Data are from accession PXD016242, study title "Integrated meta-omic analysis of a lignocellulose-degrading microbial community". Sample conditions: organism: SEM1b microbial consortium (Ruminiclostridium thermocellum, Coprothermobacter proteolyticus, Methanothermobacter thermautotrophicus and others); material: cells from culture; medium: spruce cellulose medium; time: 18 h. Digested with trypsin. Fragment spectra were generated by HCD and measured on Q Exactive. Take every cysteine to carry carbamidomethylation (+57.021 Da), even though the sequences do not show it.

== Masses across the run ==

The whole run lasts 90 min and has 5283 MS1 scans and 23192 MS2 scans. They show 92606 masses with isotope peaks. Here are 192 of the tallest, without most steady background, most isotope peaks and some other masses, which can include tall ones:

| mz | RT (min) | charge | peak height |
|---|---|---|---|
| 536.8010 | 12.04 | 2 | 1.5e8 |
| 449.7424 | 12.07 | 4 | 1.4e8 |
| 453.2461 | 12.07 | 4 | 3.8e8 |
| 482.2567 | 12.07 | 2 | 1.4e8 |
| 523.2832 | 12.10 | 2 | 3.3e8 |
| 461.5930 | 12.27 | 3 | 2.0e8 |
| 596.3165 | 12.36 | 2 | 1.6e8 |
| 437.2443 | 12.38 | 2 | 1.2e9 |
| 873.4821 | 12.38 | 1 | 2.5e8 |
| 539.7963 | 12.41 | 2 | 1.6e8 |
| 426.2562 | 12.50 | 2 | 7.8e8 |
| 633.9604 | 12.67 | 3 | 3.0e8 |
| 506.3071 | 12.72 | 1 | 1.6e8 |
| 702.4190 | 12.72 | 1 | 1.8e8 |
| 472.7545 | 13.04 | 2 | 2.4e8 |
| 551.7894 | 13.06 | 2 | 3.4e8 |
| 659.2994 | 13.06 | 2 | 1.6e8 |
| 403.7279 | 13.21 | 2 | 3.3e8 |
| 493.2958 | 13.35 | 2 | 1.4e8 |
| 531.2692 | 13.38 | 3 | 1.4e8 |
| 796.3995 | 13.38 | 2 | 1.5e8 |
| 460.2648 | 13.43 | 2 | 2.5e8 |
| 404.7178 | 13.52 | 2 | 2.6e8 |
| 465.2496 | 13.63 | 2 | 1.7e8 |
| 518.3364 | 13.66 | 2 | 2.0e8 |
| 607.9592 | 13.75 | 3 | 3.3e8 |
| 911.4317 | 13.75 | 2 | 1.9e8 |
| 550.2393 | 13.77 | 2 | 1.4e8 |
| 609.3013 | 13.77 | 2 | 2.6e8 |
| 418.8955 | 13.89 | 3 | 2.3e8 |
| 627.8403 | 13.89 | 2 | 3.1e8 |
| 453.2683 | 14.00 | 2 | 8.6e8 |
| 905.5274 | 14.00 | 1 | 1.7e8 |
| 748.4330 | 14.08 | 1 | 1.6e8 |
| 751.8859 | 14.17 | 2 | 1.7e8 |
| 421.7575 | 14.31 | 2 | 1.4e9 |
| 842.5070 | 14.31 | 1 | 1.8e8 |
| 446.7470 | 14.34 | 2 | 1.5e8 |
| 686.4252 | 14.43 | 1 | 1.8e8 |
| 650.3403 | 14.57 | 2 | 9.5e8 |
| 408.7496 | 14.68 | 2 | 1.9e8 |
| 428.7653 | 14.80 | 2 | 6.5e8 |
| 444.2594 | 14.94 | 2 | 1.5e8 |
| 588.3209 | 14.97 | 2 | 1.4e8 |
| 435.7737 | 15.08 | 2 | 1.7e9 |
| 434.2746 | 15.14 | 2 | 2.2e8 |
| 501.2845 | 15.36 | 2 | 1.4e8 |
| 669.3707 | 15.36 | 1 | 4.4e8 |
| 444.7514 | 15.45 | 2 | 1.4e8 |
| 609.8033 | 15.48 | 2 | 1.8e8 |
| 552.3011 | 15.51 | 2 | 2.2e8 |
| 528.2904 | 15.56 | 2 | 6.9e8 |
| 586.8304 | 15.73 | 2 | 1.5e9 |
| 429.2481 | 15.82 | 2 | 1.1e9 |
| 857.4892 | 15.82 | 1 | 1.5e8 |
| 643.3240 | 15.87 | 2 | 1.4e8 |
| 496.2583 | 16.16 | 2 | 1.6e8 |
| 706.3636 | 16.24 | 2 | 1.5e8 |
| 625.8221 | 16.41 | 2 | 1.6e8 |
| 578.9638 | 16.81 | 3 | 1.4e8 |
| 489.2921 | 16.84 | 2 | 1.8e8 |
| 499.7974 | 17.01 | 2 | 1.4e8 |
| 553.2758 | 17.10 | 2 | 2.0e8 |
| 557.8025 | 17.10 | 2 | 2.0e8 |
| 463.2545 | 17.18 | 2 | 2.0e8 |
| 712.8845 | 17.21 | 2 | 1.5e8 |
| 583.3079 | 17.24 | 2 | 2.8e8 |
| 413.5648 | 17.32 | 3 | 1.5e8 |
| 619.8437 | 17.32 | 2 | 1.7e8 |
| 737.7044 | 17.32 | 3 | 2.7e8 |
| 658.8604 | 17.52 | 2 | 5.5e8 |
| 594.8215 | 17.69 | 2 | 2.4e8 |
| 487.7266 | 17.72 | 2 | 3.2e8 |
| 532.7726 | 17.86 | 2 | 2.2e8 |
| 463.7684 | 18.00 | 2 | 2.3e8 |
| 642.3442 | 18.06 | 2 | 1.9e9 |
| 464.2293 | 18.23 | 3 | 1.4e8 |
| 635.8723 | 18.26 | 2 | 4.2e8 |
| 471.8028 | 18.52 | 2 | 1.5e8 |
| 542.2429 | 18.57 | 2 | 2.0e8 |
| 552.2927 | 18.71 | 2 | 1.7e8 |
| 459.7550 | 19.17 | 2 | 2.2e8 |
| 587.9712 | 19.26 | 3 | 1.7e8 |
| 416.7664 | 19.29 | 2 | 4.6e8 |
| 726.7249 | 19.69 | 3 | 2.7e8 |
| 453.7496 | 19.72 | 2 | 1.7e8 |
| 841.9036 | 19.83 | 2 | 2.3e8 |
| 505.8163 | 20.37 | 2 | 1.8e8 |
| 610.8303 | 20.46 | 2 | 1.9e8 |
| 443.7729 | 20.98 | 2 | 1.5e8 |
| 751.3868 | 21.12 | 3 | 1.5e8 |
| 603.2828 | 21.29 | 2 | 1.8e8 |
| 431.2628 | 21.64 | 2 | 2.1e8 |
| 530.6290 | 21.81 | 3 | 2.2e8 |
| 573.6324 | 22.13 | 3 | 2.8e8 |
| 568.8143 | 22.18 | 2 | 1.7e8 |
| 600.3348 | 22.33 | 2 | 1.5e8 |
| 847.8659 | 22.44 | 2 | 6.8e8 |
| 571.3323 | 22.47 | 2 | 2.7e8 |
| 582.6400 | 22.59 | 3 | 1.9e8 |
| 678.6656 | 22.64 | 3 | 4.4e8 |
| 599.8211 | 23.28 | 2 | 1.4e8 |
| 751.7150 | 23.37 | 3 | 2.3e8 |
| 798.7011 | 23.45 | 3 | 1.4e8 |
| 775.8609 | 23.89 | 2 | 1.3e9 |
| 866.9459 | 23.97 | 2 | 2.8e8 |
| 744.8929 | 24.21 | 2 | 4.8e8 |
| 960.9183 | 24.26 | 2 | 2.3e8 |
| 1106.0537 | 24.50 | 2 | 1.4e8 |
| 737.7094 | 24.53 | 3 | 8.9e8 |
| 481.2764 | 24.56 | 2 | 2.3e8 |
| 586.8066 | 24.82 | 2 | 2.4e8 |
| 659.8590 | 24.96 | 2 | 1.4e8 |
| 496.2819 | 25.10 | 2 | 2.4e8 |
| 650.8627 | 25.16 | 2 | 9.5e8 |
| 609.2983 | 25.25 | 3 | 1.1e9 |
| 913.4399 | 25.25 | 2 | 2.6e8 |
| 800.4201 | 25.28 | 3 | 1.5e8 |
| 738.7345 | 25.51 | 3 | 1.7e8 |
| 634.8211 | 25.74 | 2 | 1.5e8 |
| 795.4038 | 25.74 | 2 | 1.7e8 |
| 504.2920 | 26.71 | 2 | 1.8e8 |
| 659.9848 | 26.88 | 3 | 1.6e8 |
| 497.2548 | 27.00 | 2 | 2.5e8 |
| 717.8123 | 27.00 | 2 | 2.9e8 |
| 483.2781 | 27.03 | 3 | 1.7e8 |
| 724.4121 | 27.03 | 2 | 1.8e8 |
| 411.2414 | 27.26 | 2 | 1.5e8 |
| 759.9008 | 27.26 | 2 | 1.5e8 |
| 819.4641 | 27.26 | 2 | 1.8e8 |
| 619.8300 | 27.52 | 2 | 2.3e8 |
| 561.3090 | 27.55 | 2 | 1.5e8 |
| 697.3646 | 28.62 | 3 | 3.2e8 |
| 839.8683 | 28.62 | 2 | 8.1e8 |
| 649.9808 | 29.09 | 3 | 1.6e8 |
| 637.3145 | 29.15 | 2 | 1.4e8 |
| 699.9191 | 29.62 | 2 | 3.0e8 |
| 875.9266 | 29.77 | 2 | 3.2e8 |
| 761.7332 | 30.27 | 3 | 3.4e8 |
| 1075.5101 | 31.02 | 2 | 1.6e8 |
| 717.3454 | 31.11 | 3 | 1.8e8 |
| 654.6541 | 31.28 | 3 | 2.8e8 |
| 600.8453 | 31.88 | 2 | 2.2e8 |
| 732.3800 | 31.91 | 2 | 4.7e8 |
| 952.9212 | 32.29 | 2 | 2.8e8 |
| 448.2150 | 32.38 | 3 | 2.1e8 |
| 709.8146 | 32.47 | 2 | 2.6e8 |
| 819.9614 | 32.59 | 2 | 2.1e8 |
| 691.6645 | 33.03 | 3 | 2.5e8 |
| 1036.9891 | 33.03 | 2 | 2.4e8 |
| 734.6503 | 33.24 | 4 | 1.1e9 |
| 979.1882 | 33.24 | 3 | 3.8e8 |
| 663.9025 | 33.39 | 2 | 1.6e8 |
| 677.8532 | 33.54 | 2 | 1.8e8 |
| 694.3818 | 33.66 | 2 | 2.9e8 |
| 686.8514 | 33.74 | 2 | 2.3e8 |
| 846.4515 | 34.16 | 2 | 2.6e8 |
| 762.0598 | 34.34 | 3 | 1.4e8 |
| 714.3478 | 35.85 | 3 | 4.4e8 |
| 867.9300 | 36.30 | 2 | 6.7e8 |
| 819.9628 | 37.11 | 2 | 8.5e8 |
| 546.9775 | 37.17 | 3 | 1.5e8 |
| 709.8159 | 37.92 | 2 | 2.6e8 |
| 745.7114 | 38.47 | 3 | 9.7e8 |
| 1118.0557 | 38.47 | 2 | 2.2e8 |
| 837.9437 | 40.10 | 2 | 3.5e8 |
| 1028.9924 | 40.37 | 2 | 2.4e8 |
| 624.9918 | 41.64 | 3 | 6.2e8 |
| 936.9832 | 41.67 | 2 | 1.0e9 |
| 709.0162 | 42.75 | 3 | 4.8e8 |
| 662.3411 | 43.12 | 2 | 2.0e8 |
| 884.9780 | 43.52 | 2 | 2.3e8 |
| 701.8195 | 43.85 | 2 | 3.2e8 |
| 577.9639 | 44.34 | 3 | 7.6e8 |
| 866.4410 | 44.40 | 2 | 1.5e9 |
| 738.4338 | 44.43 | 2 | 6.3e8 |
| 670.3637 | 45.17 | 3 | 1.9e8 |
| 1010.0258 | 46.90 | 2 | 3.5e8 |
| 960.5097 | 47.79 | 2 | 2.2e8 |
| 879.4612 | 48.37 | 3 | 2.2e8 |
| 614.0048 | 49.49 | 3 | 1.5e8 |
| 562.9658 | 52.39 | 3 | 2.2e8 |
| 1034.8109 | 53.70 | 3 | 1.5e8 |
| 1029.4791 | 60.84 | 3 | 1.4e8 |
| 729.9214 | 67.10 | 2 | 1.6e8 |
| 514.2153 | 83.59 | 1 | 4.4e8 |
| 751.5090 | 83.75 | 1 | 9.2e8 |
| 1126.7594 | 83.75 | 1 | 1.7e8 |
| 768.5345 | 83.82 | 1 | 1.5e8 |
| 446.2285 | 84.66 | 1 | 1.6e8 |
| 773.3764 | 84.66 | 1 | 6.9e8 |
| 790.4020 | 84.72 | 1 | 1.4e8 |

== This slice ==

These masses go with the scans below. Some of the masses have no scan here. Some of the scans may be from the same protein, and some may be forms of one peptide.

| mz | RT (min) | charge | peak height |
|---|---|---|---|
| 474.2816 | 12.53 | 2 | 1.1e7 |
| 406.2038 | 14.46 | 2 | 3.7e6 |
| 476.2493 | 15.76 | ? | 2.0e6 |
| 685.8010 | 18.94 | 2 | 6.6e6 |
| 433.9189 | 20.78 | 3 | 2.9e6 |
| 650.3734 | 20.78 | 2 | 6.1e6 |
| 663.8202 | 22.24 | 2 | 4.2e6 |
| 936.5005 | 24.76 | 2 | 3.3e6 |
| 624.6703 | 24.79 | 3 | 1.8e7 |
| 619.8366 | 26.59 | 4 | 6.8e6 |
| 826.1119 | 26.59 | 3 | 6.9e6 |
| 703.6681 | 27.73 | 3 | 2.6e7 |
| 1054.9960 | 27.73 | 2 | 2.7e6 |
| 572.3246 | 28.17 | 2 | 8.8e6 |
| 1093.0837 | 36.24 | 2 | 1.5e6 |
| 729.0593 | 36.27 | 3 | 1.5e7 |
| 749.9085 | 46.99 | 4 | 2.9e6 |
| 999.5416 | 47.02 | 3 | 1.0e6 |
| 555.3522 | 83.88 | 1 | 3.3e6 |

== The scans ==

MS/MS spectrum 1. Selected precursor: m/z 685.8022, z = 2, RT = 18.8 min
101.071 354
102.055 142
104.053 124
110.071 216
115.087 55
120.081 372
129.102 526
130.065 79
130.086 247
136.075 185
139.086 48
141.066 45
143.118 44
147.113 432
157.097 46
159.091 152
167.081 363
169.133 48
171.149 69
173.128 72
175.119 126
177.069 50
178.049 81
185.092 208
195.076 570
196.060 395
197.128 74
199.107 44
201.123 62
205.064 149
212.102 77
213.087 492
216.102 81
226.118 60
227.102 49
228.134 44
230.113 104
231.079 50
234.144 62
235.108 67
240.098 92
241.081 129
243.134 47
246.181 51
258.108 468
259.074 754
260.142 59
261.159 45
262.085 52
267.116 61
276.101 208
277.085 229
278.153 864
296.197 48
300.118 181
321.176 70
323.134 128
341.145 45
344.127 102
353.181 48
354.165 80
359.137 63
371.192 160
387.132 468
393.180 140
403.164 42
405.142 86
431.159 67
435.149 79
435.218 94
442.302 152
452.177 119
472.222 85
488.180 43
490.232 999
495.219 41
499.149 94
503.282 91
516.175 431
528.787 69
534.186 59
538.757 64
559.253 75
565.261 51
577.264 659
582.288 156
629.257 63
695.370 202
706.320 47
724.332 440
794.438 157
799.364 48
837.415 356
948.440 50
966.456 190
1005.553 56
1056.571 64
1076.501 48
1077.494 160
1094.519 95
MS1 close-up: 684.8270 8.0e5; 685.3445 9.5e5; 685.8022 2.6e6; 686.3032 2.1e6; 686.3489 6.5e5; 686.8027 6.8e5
Suggested sequence: EM[Oxidation]QELFSPDMK, probability 0.99
From: Adenylosuccinate lyase (Cthe_0741, A3DDE7, Acetivibrio thermocellus)
Fragment annotation: Q immonium at 101.071 | a1 at 102.055 | M immonium at 104.053 | F immonium at 120.081 | y1-H2O at 129.102 | y1-NH3 at 130.086 | y1 at 147.113 | SP-CO internal at 157.097 | SP-H2O internal at 167.081 | SP internal at 185.092 | b2-CH4SO at 213.087 | QE-CO internal at 230.113 | FS internal at 235.108 | QE-H2O internal at 240.098 | EL internal at 243.134 | QE internal at 258.108 | b2-H2O at 259.074 | y2-H2O at 260.142 | LF internal at 261.159 | M[Oxidation]Q internal at 276.101 | b2 at 277.085 | y2 at 278.153 | SPD internal at 300.118 | b3-CH4SO at 341.145 | PDM internal at 344.127 | QEL-H2O internal at 353.181 | QEL internal at 371.192 | b3-H2O at 387.132 | y3 at 393.180 | b3 at 405.142 | SPDM internal at 431.159 | y4-H2O at 472.222 | y4 at 490.232 | b4-H2O at 516.175 | b4 at 534.186 | y9-H2O++ at 538.757 | y5-H2O at 559.253 | y5 at 577.264 | b5-H2O at 629.257 | y6-H2O at 706.320 | y6 at 724.332 | y7 at 837.415 | y8-H2O at 948.440 | y8 at 966.456 | y9-H2O at 1076.501 | y9-NH3 at 1077.494 | y9 at 1094.519

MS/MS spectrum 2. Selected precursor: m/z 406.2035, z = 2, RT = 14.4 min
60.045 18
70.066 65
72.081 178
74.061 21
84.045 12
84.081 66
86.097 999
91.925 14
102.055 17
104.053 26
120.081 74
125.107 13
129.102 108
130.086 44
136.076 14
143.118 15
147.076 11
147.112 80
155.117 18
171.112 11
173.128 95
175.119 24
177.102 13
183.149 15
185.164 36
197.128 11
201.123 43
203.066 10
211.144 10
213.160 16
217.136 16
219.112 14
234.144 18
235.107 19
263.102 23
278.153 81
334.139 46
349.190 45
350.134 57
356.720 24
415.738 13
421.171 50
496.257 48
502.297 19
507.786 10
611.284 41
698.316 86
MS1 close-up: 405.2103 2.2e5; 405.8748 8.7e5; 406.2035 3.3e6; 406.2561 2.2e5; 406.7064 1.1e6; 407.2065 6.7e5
Suggested sequence: LSDFAMK, probability 0.99
From: Adenylosuccinate lyase (Cthe_0741, A3DDE7, Acetivibrio thermocellus)
Fragment annotation: S immonium at 60.045 | K-NH3 immonium at 84.081 | L/I immonium at 86.097 | M immonium at 104.053 | F immonium at 120.081 | y1-H2O at 129.102 | y1-NH3 at 130.086 | y1 at 147.112 | a2 at 173.128 | b2 at 201.123 | SD internal at 203.066 | FA internal at 219.112 | DF-CO internal at 235.107 | DF internal at 263.102 | y2 at 278.153 | DFA internal at 334.139 | y3 at 349.190 | SDF internal at 350.134 | SDFA internal at 421.171 | y4 at 496.257 | y5 at 611.284 | y6 at 698.316

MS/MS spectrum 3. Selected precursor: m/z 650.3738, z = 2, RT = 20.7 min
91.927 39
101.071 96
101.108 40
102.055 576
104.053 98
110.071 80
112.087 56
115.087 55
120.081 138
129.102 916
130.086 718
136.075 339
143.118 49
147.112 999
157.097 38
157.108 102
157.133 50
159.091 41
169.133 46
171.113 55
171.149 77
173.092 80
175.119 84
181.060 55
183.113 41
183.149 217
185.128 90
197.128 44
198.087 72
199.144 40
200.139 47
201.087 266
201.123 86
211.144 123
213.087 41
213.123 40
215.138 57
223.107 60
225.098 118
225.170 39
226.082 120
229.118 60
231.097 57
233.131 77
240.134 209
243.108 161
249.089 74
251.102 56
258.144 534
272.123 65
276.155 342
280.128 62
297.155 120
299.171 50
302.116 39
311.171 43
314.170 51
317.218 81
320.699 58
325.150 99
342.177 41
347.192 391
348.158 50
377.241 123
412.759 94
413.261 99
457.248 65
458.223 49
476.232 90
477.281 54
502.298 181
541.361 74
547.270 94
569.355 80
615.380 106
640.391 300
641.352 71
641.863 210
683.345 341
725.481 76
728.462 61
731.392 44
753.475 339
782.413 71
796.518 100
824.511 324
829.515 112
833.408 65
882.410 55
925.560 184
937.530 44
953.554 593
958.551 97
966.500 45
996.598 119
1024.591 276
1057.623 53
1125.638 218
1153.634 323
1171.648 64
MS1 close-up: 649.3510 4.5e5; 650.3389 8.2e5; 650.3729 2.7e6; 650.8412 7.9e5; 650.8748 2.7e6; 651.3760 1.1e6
Suggested sequence: RLWIALAEAEK, probability 0.99
From: Adenylosuccinate lyase (Cthe_0741, A3DDE7, Acetivibrio thermocellus)
Fragment annotation: K immonium at 101.108 | E immonium at 102.055 | R-NH3 immonium at 112.087 | y1-H2O at 129.102 | y1-NH3 at 130.086 | y1 at 147.112 | IA-CO internal at 157.133 | W immonium at 159.091 | AE-CO internal at 173.092 | IA internal at 185.128 | AE internal at 201.087 | y2-H2O at 258.144 | AEA internal at 272.123 | y2 at 276.155 | LAE internal at 314.170 | b5++ at 320.699 | y3 at 347.192 | b6++ at 377.241 | b7++ at 412.759 | b7++ isotope at 413.261 | y4-H2O at 458.223 | y4 at 476.232 | b8++ at 477.281 | a4 at 541.361 | y5 at 547.270 | b4 at 569.355 | b5 at 640.391 | prec-NH3++ at 641.863 | a6 at 725.481 | y7 at 731.392 | b6 at 753.475 | a7 at 796.518 | b7 at 824.511 | a8 at 925.560 | b8 at 953.554 | a9 at 996.598 | b9 at 1024.591 | a10 at 1125.638 | b10 at 1153.634

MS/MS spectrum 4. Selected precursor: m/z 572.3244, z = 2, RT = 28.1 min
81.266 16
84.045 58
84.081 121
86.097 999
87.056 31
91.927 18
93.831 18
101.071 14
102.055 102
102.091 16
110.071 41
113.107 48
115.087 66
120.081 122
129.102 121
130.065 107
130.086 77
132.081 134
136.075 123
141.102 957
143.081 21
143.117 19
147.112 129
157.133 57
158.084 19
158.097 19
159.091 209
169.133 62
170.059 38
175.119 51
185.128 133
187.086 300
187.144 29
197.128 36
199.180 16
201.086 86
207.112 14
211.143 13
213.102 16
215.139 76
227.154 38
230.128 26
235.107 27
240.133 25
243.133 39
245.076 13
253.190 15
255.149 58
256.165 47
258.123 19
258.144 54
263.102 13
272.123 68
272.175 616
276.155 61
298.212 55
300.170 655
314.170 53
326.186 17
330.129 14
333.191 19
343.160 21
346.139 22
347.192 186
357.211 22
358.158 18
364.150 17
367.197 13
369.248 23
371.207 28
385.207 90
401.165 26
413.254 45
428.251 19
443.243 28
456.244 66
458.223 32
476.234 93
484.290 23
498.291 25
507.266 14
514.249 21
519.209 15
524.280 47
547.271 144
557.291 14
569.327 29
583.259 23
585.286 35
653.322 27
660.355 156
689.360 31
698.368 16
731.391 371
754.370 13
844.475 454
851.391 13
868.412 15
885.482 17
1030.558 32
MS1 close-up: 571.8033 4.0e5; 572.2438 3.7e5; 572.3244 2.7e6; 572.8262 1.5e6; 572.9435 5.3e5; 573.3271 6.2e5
Compared with scan 3, this peptide measures about 156.10 Da lighter. Recurring here: scan 3's y1, y2, y3, y4, y5 and y7. Shifted by that mass: scan 3's b4 to 413.254 (b3 here), b5 to 484.290 (b4 here).
Suggested sequence: LWIALAEAEK, probability 0.99
From: Adenylosuccinate lyase (Cthe_0741, A3DDE7, Acetivibrio thermocellus)
Fragment annotation: E-H2O immonium at 84.045 | K-NH3 immonium at 84.081 | L/I immonium at 86.097 | E immonium at 102.055 | y1-H2O at 129.102 | y1-NH3 at 130.086 | y1 at 147.112 | IA-CO internal at 157.133 | W immonium at 159.091 | IA internal at 185.128 | AE internal at 201.086 | ALA internal at 256.165 | y2-H2O at 258.144 | AEA internal at 272.123 | a2 at 272.175 | y2 at 276.155 | IAL internal at 298.212 | b2 at 300.170 | LAE internal at 314.170 | EAE internal at 330.129 | y3 at 347.192 | IALA internal at 369.248 | WIA internal at 371.207 | ALAE internal at 385.207 | AEAE internal at 401.165 | b3 at 413.254 | y4-H2O at 458.223 | y4 at 476.234 | b4 at 484.290 | y9-NH3++ at 507.266 | y5 at 547.271 | y6 at 660.355 | y7 at 731.391 | y8 at 844.475 | y9 at 1030.558

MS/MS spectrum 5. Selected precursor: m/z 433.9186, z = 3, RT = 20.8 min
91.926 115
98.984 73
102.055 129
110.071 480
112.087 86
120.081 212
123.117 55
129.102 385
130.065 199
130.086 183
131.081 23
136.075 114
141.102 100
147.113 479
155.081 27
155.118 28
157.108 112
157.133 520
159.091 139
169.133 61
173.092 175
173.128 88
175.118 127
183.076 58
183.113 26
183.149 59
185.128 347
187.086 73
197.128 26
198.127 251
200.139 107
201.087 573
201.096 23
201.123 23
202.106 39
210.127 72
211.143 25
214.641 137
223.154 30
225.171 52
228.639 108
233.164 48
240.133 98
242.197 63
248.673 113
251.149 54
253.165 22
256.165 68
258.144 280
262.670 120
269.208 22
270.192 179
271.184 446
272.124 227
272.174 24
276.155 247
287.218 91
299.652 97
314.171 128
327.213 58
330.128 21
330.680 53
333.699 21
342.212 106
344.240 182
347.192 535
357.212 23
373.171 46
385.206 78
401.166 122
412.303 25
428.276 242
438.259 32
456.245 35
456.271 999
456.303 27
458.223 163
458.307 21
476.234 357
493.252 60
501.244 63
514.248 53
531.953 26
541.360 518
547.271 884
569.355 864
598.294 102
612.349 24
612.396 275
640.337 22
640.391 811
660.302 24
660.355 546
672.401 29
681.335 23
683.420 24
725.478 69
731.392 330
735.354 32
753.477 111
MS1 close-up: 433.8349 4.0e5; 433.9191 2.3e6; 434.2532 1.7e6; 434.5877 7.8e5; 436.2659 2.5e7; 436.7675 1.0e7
The same neutral mass as scan 3, at another charge and at about the same time. Recurring here: scan 3's b5, b6, y1, y2, y3, y4, y5 and y7.
Suggested sequence: RLWIALAEAEK, probability 0.99
From: Adenylosuccinate lyase (Cthe_0741, A3DDE7, Acetivibrio thermocellus)
Fragment annotation: E immonium at 102.055 | R-NH3 immonium at 112.087 | y1-H2O at 129.102 | y1-NH3 at 130.086 | y1 at 147.113 | IA-CO internal at 157.133 | W immonium at 159.091 | AE-CO internal at 173.092 | AE-H2O internal at 183.076 | IA internal at 185.128 | AE internal at 201.087 | b3++ at 228.639 | a2 at 242.197 | b2-NH3 at 253.165 | ALA internal at 256.165 | y2-H2O at 258.144 | b2 at 270.192 | AEA internal at 272.124 | y2 at 276.155 | LAE internal at 314.171 | EAE internal at 330.128 | y6++ at 330.680 | y3 at 347.192 | ALAE internal at 385.206 | AEAE internal at 401.166 | a3 at 428.276 | b3-H2O at 438.259 | b3 at 456.271 | y4-H2O at 458.223 | y4 at 476.234 | a4 at 541.360 | y5 at 547.271 | b4 at 569.355 | a5 at 612.396 | b5 at 640.391 | y6 at 660.355 | a6 at 725.478 | y7 at 731.392 | b6 at 753.477

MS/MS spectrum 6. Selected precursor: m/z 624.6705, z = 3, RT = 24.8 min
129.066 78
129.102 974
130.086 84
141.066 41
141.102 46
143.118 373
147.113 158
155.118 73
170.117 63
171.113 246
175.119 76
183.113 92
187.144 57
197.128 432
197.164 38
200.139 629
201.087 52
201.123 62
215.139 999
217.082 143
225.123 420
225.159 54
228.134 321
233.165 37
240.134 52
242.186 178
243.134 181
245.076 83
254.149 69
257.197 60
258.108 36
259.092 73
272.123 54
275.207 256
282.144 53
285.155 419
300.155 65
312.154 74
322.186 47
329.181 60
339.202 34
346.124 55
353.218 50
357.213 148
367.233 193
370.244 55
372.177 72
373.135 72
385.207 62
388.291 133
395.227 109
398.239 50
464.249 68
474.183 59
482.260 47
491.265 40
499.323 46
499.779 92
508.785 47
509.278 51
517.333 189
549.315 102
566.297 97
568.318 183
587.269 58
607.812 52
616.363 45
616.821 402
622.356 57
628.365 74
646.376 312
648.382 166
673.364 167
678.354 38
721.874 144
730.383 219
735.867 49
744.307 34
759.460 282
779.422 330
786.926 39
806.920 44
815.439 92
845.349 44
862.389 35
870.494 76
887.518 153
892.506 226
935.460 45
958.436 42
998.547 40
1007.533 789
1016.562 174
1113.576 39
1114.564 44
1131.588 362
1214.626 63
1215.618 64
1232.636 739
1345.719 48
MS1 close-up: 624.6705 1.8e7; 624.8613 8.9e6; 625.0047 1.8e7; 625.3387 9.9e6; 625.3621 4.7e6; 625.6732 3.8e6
Suggested sequence: ELGLNITDEQIEELKK, probability 0.99
From: Adenylosuccinate lyase (Cthe_0741, A3DDE7, Acetivibrio thermocellus)
Fragment annotation: y1-H2O at 129.102 | y1-NH3 at 130.086 | LG-CO internal at 143.118 | y1 at 147.113 | LG internal at 171.113 | LN-CO internal at 200.139 | a2 at 215.139 | TD internal at 217.082 | b2-H2O at 225.123 | LN internal at 228.134 | b2 at 243.134 | DE internal at 245.076 | y2-H2O at 257.197 | EQ internal at 258.108 | EE internal at 259.092 | y2 at 275.207 | b3-H2O at 282.144 | GLN internal at 285.155 | b3 at 300.155 | NIT internal at 329.181 | TDE internal at 346.124 | IEE internal at 372.177 | DEQ internal at 373.135 | y3 at 388.291 | b4-H2O at 395.227 | LGLN internal at 398.239 | TDEQ internal at 474.183 | y4-H2O at 499.323 | y8-H2O++ at 499.779 | y8++ at 508.785 | y4 at 517.333 | y9++ at 566.297 | y10-H2O++ at 607.812 | y10++ at 616.821 | b6-H2O at 622.356 | y5-H2O at 628.365 | y5 at 646.376 | y11++ at 673.364 | y12-NH3++ at 721.874 | y12++ at 730.383 | y6 at 759.460 | y13++ at 786.926 | y14-NH3++ at 806.920 | y14++ at 815.439 | y7-NH3 at 870.494 | y7 at 887.518 | y8-H2O at 998.547 | y8 at 1016.562 | y9-H2O at 1113.576 | y9-NH3 at 1114.564 | y9 at 1131.588 | y10-H2O at 1214.626 | y10-NH3 at 1215.618 | y10 at 1232.636 | y11 at 1345.719
Likely interfering peptide: LKDIMVNIFR, charge 2, m/z 624.86; its peaks: y1 at 175.119 | b2 at 242.186 | y2 at 322.186 | b3 at 357.213 | y4 at 549.315 | y5 at 648.382 | y6 at 779.422 | y7 at 892.506 | y8 at 1007.533

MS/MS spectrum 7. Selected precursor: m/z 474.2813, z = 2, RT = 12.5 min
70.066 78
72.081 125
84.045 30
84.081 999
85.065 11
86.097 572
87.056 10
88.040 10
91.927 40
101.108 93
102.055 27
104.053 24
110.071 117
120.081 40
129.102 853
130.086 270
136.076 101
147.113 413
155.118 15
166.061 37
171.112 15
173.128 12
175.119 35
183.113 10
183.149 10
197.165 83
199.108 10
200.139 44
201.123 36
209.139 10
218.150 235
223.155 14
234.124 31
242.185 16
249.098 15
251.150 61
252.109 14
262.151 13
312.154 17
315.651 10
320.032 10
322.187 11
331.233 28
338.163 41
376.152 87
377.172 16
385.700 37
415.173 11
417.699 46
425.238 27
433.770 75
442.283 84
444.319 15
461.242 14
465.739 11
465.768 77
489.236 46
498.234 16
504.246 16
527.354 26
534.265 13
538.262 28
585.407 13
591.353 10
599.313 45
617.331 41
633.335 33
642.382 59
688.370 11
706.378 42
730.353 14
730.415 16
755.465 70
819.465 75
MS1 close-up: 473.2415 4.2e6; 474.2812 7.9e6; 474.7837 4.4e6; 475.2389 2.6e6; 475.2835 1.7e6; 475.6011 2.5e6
Suggested sequence: KLDM[Oxidation]LIAK, probability 0.99
From: Adenylosuccinate lyase (Cthe_0741, A3DDE7, Acetivibrio thermocellus)
Fragment annotation: K-NH3 immonium at 84.081 | L/I immonium at 86.097 | D immonium at 88.040 | a1 at 101.108 | M immonium at 104.053 | y1-H2O at 129.102 | y1-NH3 at 130.086 | y1 at 147.113 | y2-H2O at 200.139 | y2-NH3 at 201.123 | y2 at 218.150 | b2 at 242.185 | y3 at 331.233 | LDM[Oxidation] internal at 376.152 | prec-CH4SO++ at 442.283 | y4 at 444.319 | prec-NH3++ at 465.768 | LDM[Oxidation]L internal at 489.236 | b4 at 504.246 | y5-CH4SO at 527.354 | y5 at 591.353 | b5 at 617.331 | y6-CH4SO at 642.382 | y6-H2O at 688.370 | y6 at 706.378 | b6 at 730.415 | y7-CH4SO at 755.465 | y7 at 819.465

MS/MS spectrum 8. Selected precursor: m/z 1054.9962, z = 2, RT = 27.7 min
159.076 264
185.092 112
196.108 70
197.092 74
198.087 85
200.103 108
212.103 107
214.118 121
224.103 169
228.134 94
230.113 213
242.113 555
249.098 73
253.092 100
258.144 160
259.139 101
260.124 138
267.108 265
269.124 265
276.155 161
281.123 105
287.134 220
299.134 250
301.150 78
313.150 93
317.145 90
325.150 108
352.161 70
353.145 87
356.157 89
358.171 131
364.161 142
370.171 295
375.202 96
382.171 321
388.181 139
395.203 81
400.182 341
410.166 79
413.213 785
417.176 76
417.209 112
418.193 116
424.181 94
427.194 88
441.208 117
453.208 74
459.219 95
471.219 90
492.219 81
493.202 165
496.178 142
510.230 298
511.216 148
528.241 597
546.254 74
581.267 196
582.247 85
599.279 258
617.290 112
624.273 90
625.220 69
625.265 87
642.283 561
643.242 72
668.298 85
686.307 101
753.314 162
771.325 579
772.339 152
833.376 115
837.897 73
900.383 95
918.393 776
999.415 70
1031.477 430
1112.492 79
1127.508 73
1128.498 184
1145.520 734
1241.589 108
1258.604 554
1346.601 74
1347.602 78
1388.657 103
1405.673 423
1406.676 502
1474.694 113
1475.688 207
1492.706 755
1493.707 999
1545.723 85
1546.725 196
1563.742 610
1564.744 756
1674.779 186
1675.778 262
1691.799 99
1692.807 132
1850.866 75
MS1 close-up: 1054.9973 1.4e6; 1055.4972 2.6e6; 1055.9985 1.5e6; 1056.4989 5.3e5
Suggested sequence: GTTGTQASFLNLFENDHEK, probability 0.99
From: Adenylosuccinate lyase (Cthe_0741, A3DDE7, Acetivibrio thermocellus)
Fragment annotation: b2 at 159.076 | QA internal at 200.103 | TQ-H2O internal at 212.103 | LN internal at 228.134 | TQ internal at 230.113 | b3-H2O at 242.113 | HE-H2O internal at 249.098 | DH internal at 253.092 | y2-H2O at 258.144 | b3 at 260.124 | HE internal at 267.108 | GTQ-H2O internal at 269.124 | y2 at 276.155 | GTQ internal at 287.134 | b4-H2O at 299.134 | TQA internal at 301.150 | b4 at 317.145 | GTQA internal at 358.171 | FLN internal at 375.202 | TGTQ internal at 388.181 | y3-H2O at 395.203 | b5-H2O at 400.182 | y3 at 413.213 | b5 at 418.193 | ENDH internal at 496.178 | y4-H2O at 510.230 | y4-NH3 at 511.216 | y4 at 528.241 | b6 at 546.254 | b7-H2O at 599.279 | b7 at 617.290 | y5-H2O at 624.273 | y5 at 642.283 | b8-H2O at 686.307 | y6-H2O at 753.314 | y6 at 771.325 | b9-H2O at 833.376 | y14-NH3++ at 837.897 | y7-H2O at 900.383 | y7 at 918.393 | y8 at 1031.477 | y9-H2O at 1127.508 | y9-NH3 at 1128.498 | y9 at 1145.520 | y10-NH3 at 1241.589 | y10 at 1258.604 | y11-NH3 at 1388.657 | y11 at 1405.673 | y11 isotope at 1406.676 | y12-H2O at 1474.694 | y12-NH3 at 1475.688 | y12 at 1492.706 | y12 isotope at 1493.707 | y13-H2O at 1545.723 | y13-NH3 at 1546.725 | y13 at 1563.742 | y13 isotope at 1564.744 | y14-NH3 at 1674.779 | y14-NH3 isotope at 1675.778 | y14 at 1691.799 | y14 isotope at 1692.807

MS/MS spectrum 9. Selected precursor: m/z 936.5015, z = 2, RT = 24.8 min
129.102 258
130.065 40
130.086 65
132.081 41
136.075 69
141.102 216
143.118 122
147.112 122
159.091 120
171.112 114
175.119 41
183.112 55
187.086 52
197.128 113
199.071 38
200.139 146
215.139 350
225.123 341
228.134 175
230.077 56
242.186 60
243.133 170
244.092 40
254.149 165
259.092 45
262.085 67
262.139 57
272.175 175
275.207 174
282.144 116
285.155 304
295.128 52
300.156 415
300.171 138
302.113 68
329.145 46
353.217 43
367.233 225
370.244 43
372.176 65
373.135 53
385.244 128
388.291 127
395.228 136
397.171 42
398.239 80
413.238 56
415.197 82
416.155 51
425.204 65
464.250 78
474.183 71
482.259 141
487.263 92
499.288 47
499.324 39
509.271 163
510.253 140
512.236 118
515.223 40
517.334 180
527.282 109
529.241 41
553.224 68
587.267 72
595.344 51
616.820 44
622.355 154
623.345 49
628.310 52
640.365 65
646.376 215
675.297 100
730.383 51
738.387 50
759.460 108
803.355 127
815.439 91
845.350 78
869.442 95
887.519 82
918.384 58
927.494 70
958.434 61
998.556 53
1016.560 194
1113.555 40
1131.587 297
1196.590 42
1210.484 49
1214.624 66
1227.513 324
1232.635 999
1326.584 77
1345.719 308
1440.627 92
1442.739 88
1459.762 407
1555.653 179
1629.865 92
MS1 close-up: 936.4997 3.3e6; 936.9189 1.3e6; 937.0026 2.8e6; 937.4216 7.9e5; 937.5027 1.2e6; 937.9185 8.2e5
Same neutral mass as scan 6, in a different charge state and at about the same time. The peaks in common include that scan's y7, y8, y9, y10, y10++, y11, y12++ and y14++.
Suggested sequence: ELGLNITDEQIEELKK, probability 0.99
From: Adenylosuccinate lyase (Cthe_0741, A3DDE7, Acetivibrio thermocellus)
Fragment annotation: y1-H2O at 129.102 | y1-NH3 at 130.086 | LG-CO internal at 143.118 | y1 at 147.112 | LG internal at 171.112 | LN-CO internal at 200.139 | a2 at 215.139 | b2-H2O at 225.123 | LN internal at 228.134 | LK internal at 242.186 | b2 at 243.133 | EE internal at 259.092 | y2 at 275.207 | b3-H2O at 282.144 | GLN internal at 285.155 | b3 at 300.156 | IEE internal at 372.176 | DEQ internal at 373.135 | a4 at 385.244 | y3 at 388.291 | b4-H2O at 395.228 | LGLN internal at 398.239 | b4 at 413.238 | TDEQ internal at 474.183 | a5 at 499.288 | y4-H2O at 499.324 | b5-H2O at 509.271 | b5-NH3 at 510.253 | y4 at 517.334 | b5 at 527.282 | y10++ at 616.820 | b6-H2O at 622.355 | b6 at 640.365 | y5 at 646.376 | y12++ at 730.383 | y6 at 759.460 | y14++ at 815.439 | y7 at 887.519 | prec-H2O++ at 927.494 | y8-H2O at 998.556 | y8 at 1016.560 | y9 at 1131.587 | y10-H2O at 1214.624 | y10 at 1232.635 | y11 at 1345.719 | y12-NH3 at 1442.739 | y12 at 1459.762 | y14 at 1629.865

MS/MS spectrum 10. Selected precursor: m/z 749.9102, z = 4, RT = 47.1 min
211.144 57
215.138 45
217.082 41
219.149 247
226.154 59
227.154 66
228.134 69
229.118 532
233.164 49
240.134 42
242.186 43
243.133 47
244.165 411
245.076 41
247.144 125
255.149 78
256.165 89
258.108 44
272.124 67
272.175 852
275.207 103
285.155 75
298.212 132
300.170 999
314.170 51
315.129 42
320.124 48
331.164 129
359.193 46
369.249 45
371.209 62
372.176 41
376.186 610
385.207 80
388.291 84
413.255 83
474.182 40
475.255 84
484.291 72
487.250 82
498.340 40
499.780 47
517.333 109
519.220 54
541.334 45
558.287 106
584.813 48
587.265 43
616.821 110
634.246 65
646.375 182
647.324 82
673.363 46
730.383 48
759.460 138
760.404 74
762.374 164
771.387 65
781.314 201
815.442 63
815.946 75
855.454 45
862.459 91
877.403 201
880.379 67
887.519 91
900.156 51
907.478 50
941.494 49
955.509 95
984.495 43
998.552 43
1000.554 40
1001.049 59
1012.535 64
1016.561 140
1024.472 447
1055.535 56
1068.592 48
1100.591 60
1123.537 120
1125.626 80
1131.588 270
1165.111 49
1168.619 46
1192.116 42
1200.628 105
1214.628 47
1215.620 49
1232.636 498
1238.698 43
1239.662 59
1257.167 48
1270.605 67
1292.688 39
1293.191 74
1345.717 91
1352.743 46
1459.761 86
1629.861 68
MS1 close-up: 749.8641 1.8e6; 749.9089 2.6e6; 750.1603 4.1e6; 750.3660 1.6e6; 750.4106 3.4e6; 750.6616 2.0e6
Compared with scan 6, the neutral mass is about 1124.62 Da heavier. Shared peaks include scan 6's y8, y9, y10, y10++, y11, y11++, y12++ and y14++.
Suggested sequence: LWIALAEAEKELGLNITDEQIEELKK, probability 0.99
From: Adenylosuccinate lyase (Cthe_0741, A3DDE7, Acetivibrio thermocellus)
Fragment annotation: IT internal at 215.138 | TD internal at 217.082 | LN internal at 228.134 | LK internal at 242.186 | EL internal at 243.133 | DE internal at 245.076 | ALA internal at 256.165 | EQ internal at 258.108 | AEA internal at 272.124 | a2 at 272.175 | y2 at 275.207 | GLN internal at 285.155 | IAL internal at 298.212 | b2 at 300.170 | LAE internal at 314.170 | IALA internal at 369.249 | WIA internal at 371.209 | IEE internal at 372.176 | ALAE internal at 385.207 | y3 at 388.291 | b3 at 413.255 | TDEQ internal at 474.182 | b4 at 484.291 | y8-H2O++ at 499.780 | y4 at 517.333 | y10++ at 616.821 | y5 at 646.375 | y11++ at 673.363 | y12++ at 730.383 | y6 at 759.460 | y14++ at 815.442 | y14++ isotope at 815.946 | y7 at 887.519 | y8-H2O at 998.552 | y17++ at 1000.554 | y17++ isotope at 1001.049 | y8 at 1016.561 | y19++ at 1100.591 | b10 at 1125.626 | y9 at 1131.588 | y20++ at 1165.111 | y21-NH3++ at 1192.116 | y21++ at 1200.628 | y10-H2O at 1214.628 | y10 at 1232.636 | y22++ at 1257.167 | y23++ at 1292.688 | y23++ isotope at 1293.191 | y11 at 1345.717 | y12 at 1459.761 | y14 at 1629.861

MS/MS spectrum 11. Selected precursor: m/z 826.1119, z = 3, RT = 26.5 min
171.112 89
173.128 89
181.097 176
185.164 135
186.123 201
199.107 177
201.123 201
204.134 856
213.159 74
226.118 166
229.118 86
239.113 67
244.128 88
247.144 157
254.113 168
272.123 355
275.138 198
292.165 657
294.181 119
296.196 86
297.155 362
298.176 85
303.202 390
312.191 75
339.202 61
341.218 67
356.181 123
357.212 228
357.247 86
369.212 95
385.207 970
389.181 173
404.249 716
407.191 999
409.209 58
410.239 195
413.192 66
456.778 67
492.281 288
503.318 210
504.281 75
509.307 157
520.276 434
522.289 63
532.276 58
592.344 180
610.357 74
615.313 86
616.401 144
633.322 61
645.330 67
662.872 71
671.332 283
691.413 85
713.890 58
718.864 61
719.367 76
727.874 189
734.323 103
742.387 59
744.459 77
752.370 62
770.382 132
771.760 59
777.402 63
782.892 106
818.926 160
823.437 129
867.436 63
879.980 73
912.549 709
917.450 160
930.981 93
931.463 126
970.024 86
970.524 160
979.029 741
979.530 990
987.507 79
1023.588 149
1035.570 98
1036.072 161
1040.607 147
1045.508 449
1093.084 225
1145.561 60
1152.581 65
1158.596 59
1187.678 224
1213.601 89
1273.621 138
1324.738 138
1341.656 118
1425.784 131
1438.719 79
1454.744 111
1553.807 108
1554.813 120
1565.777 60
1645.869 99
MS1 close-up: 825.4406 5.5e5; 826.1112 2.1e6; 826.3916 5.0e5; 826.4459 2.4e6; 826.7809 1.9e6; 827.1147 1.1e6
Suggested sequence: YKDLPTLGYTHFQPAQLVTVGK, probability 0.99
From: Adenylosuccinate lyase (Cthe_0741, A3DDE7, Acetivibrio thermocellus)
Fragment annotation: LG internal at 171.112 | VT-CO internal at 173.128 | PT-H2O internal at 181.097 | LV-CO internal at 185.164 | y2-H2O at 186.123 | PT internal at 199.107 | VT internal at 201.123 | y2 at 204.134 | LV internal at 213.159 | QP internal at 226.118 | DL internal at 229.118 | TH internal at 239.113 | KD internal at 244.128 | b2-NH3 at 275.138 | b2 at 292.165 | LPT-H2O internal at 294.181 | QPA internal at 297.155 | y3 at 303.202 | LPT internal at 312.191 | QLV internal at 341.218 | KDL internal at 357.212 | PTLG internal at 369.212 | b3-H2O at 389.181 | y4 at 404.249 | b3 at 407.191 | PAQL internal at 410.239 | HFQ internal at 413.192 | y9++ at 456.778 | a4 at 492.281 | y5 at 503.318 | PAQLV internal at 509.307 | b4 at 520.276 | PTLGY internal at 532.276 | PAQLVT internal at 610.357 | y6 at 616.401 | PTLGYT internal at 633.322 | b11++ at 645.330 | y12++ at 662.872 | b12++ at 718.864 | b12++ isotope at 719.367 | y7 at 744.459 | y21+++ at 771.760 | b13++ at 782.892 | y15++ at 823.437 | y16++ at 879.980 | y9 at 912.549 | y18-H2O++ at 970.024 | y18-NH3++ at 970.524 | y18++ at 979.029 | y18++ isotope at 979.530 | b17++ at 987.507 | y10-NH3 at 1023.588 | y19++ at 1035.570 | y19++ isotope at 1036.072 | y10 at 1040.607 | y20++ at 1093.084 | b10 at 1152.581 | y11 at 1187.678 | y12 at 1324.738 | y13 at 1425.784 | y15 at 1645.869

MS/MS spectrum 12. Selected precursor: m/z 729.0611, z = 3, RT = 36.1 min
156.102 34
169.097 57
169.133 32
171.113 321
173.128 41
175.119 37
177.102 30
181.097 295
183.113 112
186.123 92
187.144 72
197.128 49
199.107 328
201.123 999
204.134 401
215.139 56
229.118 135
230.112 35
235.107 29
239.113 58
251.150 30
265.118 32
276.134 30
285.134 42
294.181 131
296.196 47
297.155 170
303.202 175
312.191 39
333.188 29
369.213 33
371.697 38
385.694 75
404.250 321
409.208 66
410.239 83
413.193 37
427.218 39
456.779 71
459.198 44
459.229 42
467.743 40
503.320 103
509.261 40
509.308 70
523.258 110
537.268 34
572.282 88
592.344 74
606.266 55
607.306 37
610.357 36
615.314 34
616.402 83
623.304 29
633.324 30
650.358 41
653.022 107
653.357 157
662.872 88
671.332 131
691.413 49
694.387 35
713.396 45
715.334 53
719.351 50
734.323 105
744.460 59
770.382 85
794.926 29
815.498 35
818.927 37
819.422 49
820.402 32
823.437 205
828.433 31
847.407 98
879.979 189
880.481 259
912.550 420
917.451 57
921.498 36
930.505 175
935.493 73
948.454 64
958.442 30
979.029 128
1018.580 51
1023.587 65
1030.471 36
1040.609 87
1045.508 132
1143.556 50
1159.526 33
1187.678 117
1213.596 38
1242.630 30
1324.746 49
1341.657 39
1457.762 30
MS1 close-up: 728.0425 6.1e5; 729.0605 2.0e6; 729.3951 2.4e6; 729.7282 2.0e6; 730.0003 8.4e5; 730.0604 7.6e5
Compared with scan 11, this peptide measures about 291.15 Da lighter. The peaks in common include that scan's y9++, y10, y11, y12, y12++, y15++, y16++ and y18++. Moved by the same mass: scan 11's b4 to 229.118 (b2 here).
Suggested sequence: DLPTLGYTHFQPAQLVTVGK, probability 0.99
From: Adenylosuccinate lyase (Cthe_0741, A3DDE7, Acetivibrio thermocellus)
Fragment annotation: PA internal at 169.097 | LG internal at 171.113 | PT-H2O internal at 181.097 | y2-H2O at 186.123 | TL-CO internal at 187.144 | TL-H2O internal at 197.128 | PT internal at 199.107 | a2 at 201.123 | y2 at 204.134 | TL internal at 215.139 | b2 at 229.118 | TH internal at 239.113 | YT internal at 265.118 | FQ internal at 276.134 | HF internal at 285.134 | LPT-H2O internal at 294.181 | QPA internal at 297.155 | y3 at 303.202 | LPT internal at 312.191 | PTLG internal at 369.213 | y4 at 404.250 | b4-H2O at 409.208 | PAQL internal at 410.239 | HFQ internal at 413.193 | b4 at 427.218 | y9++ at 456.779 | GYTH internal at 459.198 | y5 at 503.320 | PAQLV internal at 509.308 | PAQLVT internal at 610.357 | y6 at 616.402 | PTLGYT internal at 633.324 | y18+++ at 653.022 | y18+++ isotope at 653.357 | y12++ at 662.872 | y13++ at 713.396 | y7 at 744.460 | y14++ at 794.926 | y8 at 815.498 | y15++ at 823.437 | y16++ at 879.979 | y16++ isotope at 880.481 | y9 at 912.550 | y17-H2O++ at 921.498 | y17++ at 930.505 | y18++ at 979.029 | y10-NH3 at 1023.587 | y10 at 1040.609 | y11 at 1187.678 | y12 at 1324.746

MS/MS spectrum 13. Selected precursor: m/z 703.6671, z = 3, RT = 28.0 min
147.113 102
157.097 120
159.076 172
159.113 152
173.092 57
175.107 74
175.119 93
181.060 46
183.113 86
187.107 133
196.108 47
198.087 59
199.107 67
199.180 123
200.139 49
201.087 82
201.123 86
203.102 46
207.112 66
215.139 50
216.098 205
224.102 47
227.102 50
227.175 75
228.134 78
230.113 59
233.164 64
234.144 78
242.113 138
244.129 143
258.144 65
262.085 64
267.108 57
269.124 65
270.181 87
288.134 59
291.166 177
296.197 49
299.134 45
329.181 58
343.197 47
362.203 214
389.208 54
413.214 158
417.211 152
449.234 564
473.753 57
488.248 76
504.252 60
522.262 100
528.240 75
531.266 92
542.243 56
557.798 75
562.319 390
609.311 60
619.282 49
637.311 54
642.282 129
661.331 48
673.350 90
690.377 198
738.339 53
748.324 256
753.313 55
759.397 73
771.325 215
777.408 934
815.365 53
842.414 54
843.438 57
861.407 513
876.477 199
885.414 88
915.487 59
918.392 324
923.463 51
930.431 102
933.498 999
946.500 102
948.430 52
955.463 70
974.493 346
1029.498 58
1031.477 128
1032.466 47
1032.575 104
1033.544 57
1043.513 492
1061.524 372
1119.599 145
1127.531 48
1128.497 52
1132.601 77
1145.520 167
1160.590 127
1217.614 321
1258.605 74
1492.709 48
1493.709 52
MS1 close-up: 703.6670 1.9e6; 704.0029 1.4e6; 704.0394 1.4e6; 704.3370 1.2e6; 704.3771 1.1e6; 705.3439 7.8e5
Same neutral mass as scan 8, at another charge and at about the same time. Shared peaks include scan 8's y4, y5, y6, y7, y8, y9, y10 and y12.
Suggested sequence: GTTGTQASFLNLFENDHEK, probability 0.99
From: Adenylosuccinate lyase (Cthe_0741, A3DDE7, Acetivibrio thermocellus)
Fragment annotation: y1 at 147.113 | b2 at 159.076 | y3++ at 207.112 | b3-H2O at 242.113 | y2-H2O at 258.144 | b4-H2O at 299.134 | y3 at 413.214 | y4 at 528.240 | y5 at 642.282 | y12-NH3++ at 738.339 | y6-H2O at 753.313 | y6 at 771.325 | y7 at 918.392 | y8 at 1031.477 | y9-NH3 at 1128.497 | y9 at 1145.520 | y10 at 1258.605 | y12 at 1492.709 | y12 isotope at 1493.709

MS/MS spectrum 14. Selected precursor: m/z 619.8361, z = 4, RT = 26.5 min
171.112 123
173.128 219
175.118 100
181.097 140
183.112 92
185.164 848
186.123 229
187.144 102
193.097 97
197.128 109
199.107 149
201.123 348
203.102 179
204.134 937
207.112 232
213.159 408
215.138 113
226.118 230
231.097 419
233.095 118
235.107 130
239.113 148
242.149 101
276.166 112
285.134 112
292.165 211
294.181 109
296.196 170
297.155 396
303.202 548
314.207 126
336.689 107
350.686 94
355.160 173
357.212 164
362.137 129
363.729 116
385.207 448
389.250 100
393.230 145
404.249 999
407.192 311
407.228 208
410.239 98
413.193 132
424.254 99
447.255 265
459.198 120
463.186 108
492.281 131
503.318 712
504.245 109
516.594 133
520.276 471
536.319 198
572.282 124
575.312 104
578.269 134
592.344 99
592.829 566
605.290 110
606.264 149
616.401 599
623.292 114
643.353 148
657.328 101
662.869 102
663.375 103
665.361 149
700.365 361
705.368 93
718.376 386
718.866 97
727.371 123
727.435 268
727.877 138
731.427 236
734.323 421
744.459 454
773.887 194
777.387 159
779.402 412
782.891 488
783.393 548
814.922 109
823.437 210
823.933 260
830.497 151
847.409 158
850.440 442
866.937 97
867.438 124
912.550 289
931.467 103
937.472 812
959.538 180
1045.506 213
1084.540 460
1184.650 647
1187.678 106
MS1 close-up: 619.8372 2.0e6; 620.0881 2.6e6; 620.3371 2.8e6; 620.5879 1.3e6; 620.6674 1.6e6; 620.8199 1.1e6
Same neutral mass as scan 11, in a different charge state and at about the same time. Shared peaks include that scan's y4, y5, y6, y7, y9, y11, y12++ and y15++.
Suggested sequence: YKDLPTLGYTHFQPAQLVTVGK, probability 0.99
From: Adenylosuccinate lyase (Cthe_0741, A3DDE7, Acetivibrio thermocellus)
Fragment annotation: y2-H2O at 186.123 | y2 at 204.134 | b2 at 292.165 | LVT-H2O internal at 296.196 | QPA internal at 297.155 | y3 at 303.202 | LVT internal at 314.207 | b6-H2O++ at 350.686 | KDL internal at 357.212 | y7-H2O++ at 363.729 | y4 at 404.249 | b3 at 407.192 | b7-H2O++ at 407.228 | PAQL internal at 410.239 | HFQ internal at 413.193 | GYTH internal at 459.198 | a4 at 492.281 | y5 at 503.318 | b4 at 520.276 | y6 at 616.401 | y12++ at 662.869 | y12++ isotope at 663.375 | b6-H2O at 700.365 | b6 at 718.376 | b12++ at 718.866 | y7-NH3 at 727.435 | y7 at 744.459 | b13-H2O++ at 773.887 | b13++ at 782.891 | b13++ isotope at 783.393 | y15-NH3++ at 814.922 | y15++ at 823.437 | y15++ isotope at 823.933 | b15++ at 866.937 | b15++ isotope at 867.438 | y9 at 912.550 | y11 at 1187.678

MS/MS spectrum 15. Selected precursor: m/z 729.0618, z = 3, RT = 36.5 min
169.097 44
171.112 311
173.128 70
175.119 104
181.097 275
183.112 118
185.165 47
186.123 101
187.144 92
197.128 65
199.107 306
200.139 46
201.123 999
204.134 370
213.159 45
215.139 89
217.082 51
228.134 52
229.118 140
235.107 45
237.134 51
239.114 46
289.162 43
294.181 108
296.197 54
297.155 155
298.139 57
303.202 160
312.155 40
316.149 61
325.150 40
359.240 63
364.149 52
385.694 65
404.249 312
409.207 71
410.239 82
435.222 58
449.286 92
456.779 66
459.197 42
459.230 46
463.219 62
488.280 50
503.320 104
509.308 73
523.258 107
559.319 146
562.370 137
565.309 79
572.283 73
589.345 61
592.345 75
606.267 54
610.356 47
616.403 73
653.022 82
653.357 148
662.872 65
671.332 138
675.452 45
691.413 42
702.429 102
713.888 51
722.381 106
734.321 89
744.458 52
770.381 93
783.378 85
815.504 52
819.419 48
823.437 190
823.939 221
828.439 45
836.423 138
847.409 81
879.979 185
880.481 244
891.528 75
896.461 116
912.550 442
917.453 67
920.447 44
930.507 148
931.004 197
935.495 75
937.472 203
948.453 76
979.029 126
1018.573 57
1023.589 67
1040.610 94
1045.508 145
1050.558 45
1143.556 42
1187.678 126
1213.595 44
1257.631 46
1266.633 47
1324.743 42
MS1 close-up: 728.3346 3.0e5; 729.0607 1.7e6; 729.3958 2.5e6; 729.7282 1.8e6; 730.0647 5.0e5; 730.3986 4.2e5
The same precursor as scan 12 and at about the same time. Recurring here: that scan's y11, y12, y12++, y15++, y16++, y17++, y18++ and y18+++.
Suggested sequence: DLPTLGYTHFQPAQLVTVGK, probability 0.99
From: Adenylosuccinate lyase (Cthe_0741, A3DDE7, Acetivibrio thermocellus)
Fragment annotation: y2-H2O at 186.123 | a2 at 201.123 | y2 at 204.134 | b2 at 229.118 | QPA internal at 297.155 | y3 at 303.202 | y4 at 404.249 | b4-H2O at 409.207 | PAQL internal at 410.239 | TLGY internal at 435.222 | y9++ at 456.779 | GYTH internal at 459.197 | y5 at 503.320 | PAQLV internal at 509.308 | PAQLVT internal at 610.356 | y6 at 616.403 | y18+++ at 653.022 | y18+++ isotope at 653.357 | y12++ at 662.872 | y7 at 744.458 | y8 at 815.504 | y15++ at 823.437 | y15++ isotope at 823.939 | y16++ at 879.979 | y16++ isotope at 880.481 | y9 at 912.550 | y17++ at 930.507 | y17++ isotope at 931.004 | y18++ at 979.029 | y10-NH3 at 1023.589 | y10 at 1040.610 | y11 at 1187.678 | y12 at 1324.743

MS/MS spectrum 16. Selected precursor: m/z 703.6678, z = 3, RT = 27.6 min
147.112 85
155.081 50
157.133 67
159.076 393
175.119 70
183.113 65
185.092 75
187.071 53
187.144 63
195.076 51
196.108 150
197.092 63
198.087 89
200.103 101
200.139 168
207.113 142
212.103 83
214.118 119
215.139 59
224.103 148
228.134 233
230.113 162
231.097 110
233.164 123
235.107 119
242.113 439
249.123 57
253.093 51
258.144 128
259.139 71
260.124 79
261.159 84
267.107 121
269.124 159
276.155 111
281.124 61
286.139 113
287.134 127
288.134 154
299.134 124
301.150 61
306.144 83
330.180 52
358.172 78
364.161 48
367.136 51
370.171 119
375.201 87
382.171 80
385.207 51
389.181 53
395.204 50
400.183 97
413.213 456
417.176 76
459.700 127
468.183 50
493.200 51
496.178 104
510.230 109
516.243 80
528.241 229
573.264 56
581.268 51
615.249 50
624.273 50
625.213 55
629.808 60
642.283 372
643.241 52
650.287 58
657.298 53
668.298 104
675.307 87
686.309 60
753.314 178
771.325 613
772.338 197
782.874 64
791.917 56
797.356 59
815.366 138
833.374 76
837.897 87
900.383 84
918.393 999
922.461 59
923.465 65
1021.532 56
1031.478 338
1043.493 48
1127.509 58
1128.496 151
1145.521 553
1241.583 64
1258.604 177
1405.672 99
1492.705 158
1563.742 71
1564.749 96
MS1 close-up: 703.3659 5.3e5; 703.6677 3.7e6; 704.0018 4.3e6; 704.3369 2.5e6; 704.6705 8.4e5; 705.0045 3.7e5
Same precursor as scan 13 and at about the same time. Recurring here: that scan's y4, y5, y6, y7, y8, y9, y10 and y12.
Suggested sequence: GTTGTQASFLNLFENDHEK, probability 0.99
From: Adenylosuccinate lyase (Cthe_0741, A3DDE7, Acetivibrio thermocellus)
Fragment annotation: y1 at 147.112 | b2 at 159.076 | QA internal at 200.103 | LN-CO internal at 200.139 | y3++ at 207.113 | TQ-H2O internal at 212.103 | LN internal at 228.134 | TQ internal at 230.113 | FL-CO internal at 233.164 | SF internal at 235.107 | b3-H2O at 242.113 | DH internal at 253.093 | y2-H2O at 258.144 | b3 at 260.124 | FL internal at 261.159 | HE internal at 267.107 | GTQ-H2O internal at 269.124 | y2 at 276.155 | GTQ internal at 287.134 | ASF-H2O internal at 288.134 | b4-H2O at 299.134 | TQA internal at 301.150 | ASF internal at 306.144 | GTQA internal at 358.172 | NDH internal at 367.136 | FLN internal at 375.201 | y3-H2O at 395.204 | b5-H2O at 400.183 | y3 at 413.213 | y7++ at 459.700 | ENDH internal at 496.178 | y4-H2O at 510.230 | y8++ at 516.243 | y4 at 528.241 | y9++ at 573.264 | y5-H2O at 624.273 | y10++ at 629.808 | y5 at 642.283 | b8-H2O at 686.309 | y6-H2O at 753.314 | y6 at 771.325 | b9-H2O at 833.374 | y14-NH3++ at 837.897 | y7-H2O at 900.383 | y7 at 918.393 | y8 at 1031.478 | y9-H2O at 1127.509 | y9-NH3 at 1128.496 | y9 at 1145.521 | y10-NH3 at 1241.583 | y10 at 1258.604 | y11 at 1405.672 | y12 at 1492.705 | y13 at 1563.742 | y13 isotope at 1564.749

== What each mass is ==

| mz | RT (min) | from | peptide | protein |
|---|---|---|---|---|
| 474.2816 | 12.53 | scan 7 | KLDM[Oxidation]LIAK | Adenylosuccinate lyase (A3DDE7) |
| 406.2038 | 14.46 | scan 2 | LSDFAMK | Adenylosuccinate lyase (A3DDE7) |
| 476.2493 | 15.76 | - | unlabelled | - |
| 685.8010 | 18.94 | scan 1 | EM[Oxidation]QELFSPDMK | Adenylosuccinate lyase (A3DDE7) |
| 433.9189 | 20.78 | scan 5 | RLWIALAEAEK | Adenylosuccinate lyase (A3DDE7) |
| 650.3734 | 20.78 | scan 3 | RLWIALAEAEK | Adenylosuccinate lyase (A3DDE7) |
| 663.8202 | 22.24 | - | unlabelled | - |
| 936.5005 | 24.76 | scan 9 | ELGLNITDEQIEELKK | Adenylosuccinate lyase (A3DDE7) |
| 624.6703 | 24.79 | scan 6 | ELGLNITDEQIEELKK | Adenylosuccinate lyase (A3DDE7) |
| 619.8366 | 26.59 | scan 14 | YKDLPTLGYTHFQPAQLVTVGK | Adenylosuccinate lyase (A3DDE7) |
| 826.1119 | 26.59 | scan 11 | YKDLPTLGYTHFQPAQLVTVGK | Adenylosuccinate lyase (A3DDE7) |
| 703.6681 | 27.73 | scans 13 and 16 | GTTGTQASFLNLFENDHEK | Adenylosuccinate lyase (A3DDE7) |
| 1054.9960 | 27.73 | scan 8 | GTTGTQASFLNLFENDHEK | Adenylosuccinate lyase (A3DDE7) |
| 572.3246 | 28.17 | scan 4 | LWIALAEAEK | Adenylosuccinate lyase (A3DDE7) |
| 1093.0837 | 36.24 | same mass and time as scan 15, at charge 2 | DLPTLGYTHFQPAQLVTVGK | Adenylosuccinate lyase (A3DDE7) |
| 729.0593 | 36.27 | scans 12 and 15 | DLPTLGYTHFQPAQLVTVGK | Adenylosuccinate lyase (A3DDE7) |
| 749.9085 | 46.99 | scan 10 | LWIALAEAEKELGLNITDEQIEELKK | Adenylosuccinate lyase (A3DDE7) |
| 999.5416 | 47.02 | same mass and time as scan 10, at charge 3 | LWIALAEAEKELGLNITDEQIEELKK | Adenylosuccinate lyase (A3DDE7) |
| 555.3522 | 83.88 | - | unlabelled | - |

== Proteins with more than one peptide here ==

- Scans 1, 2, 3, 4, 5, 6, 7, 8, 9, 10, 11, 12, 13, 14, 15 and 16: 10 peptides of Adenylosuccinate lyase (Cthe_0741, A3DDE7, Acetivibrio thermocellus). These scans cover residues 17-27, 33-59, 134-162, 192-210 and 213-220 of its 475 residues.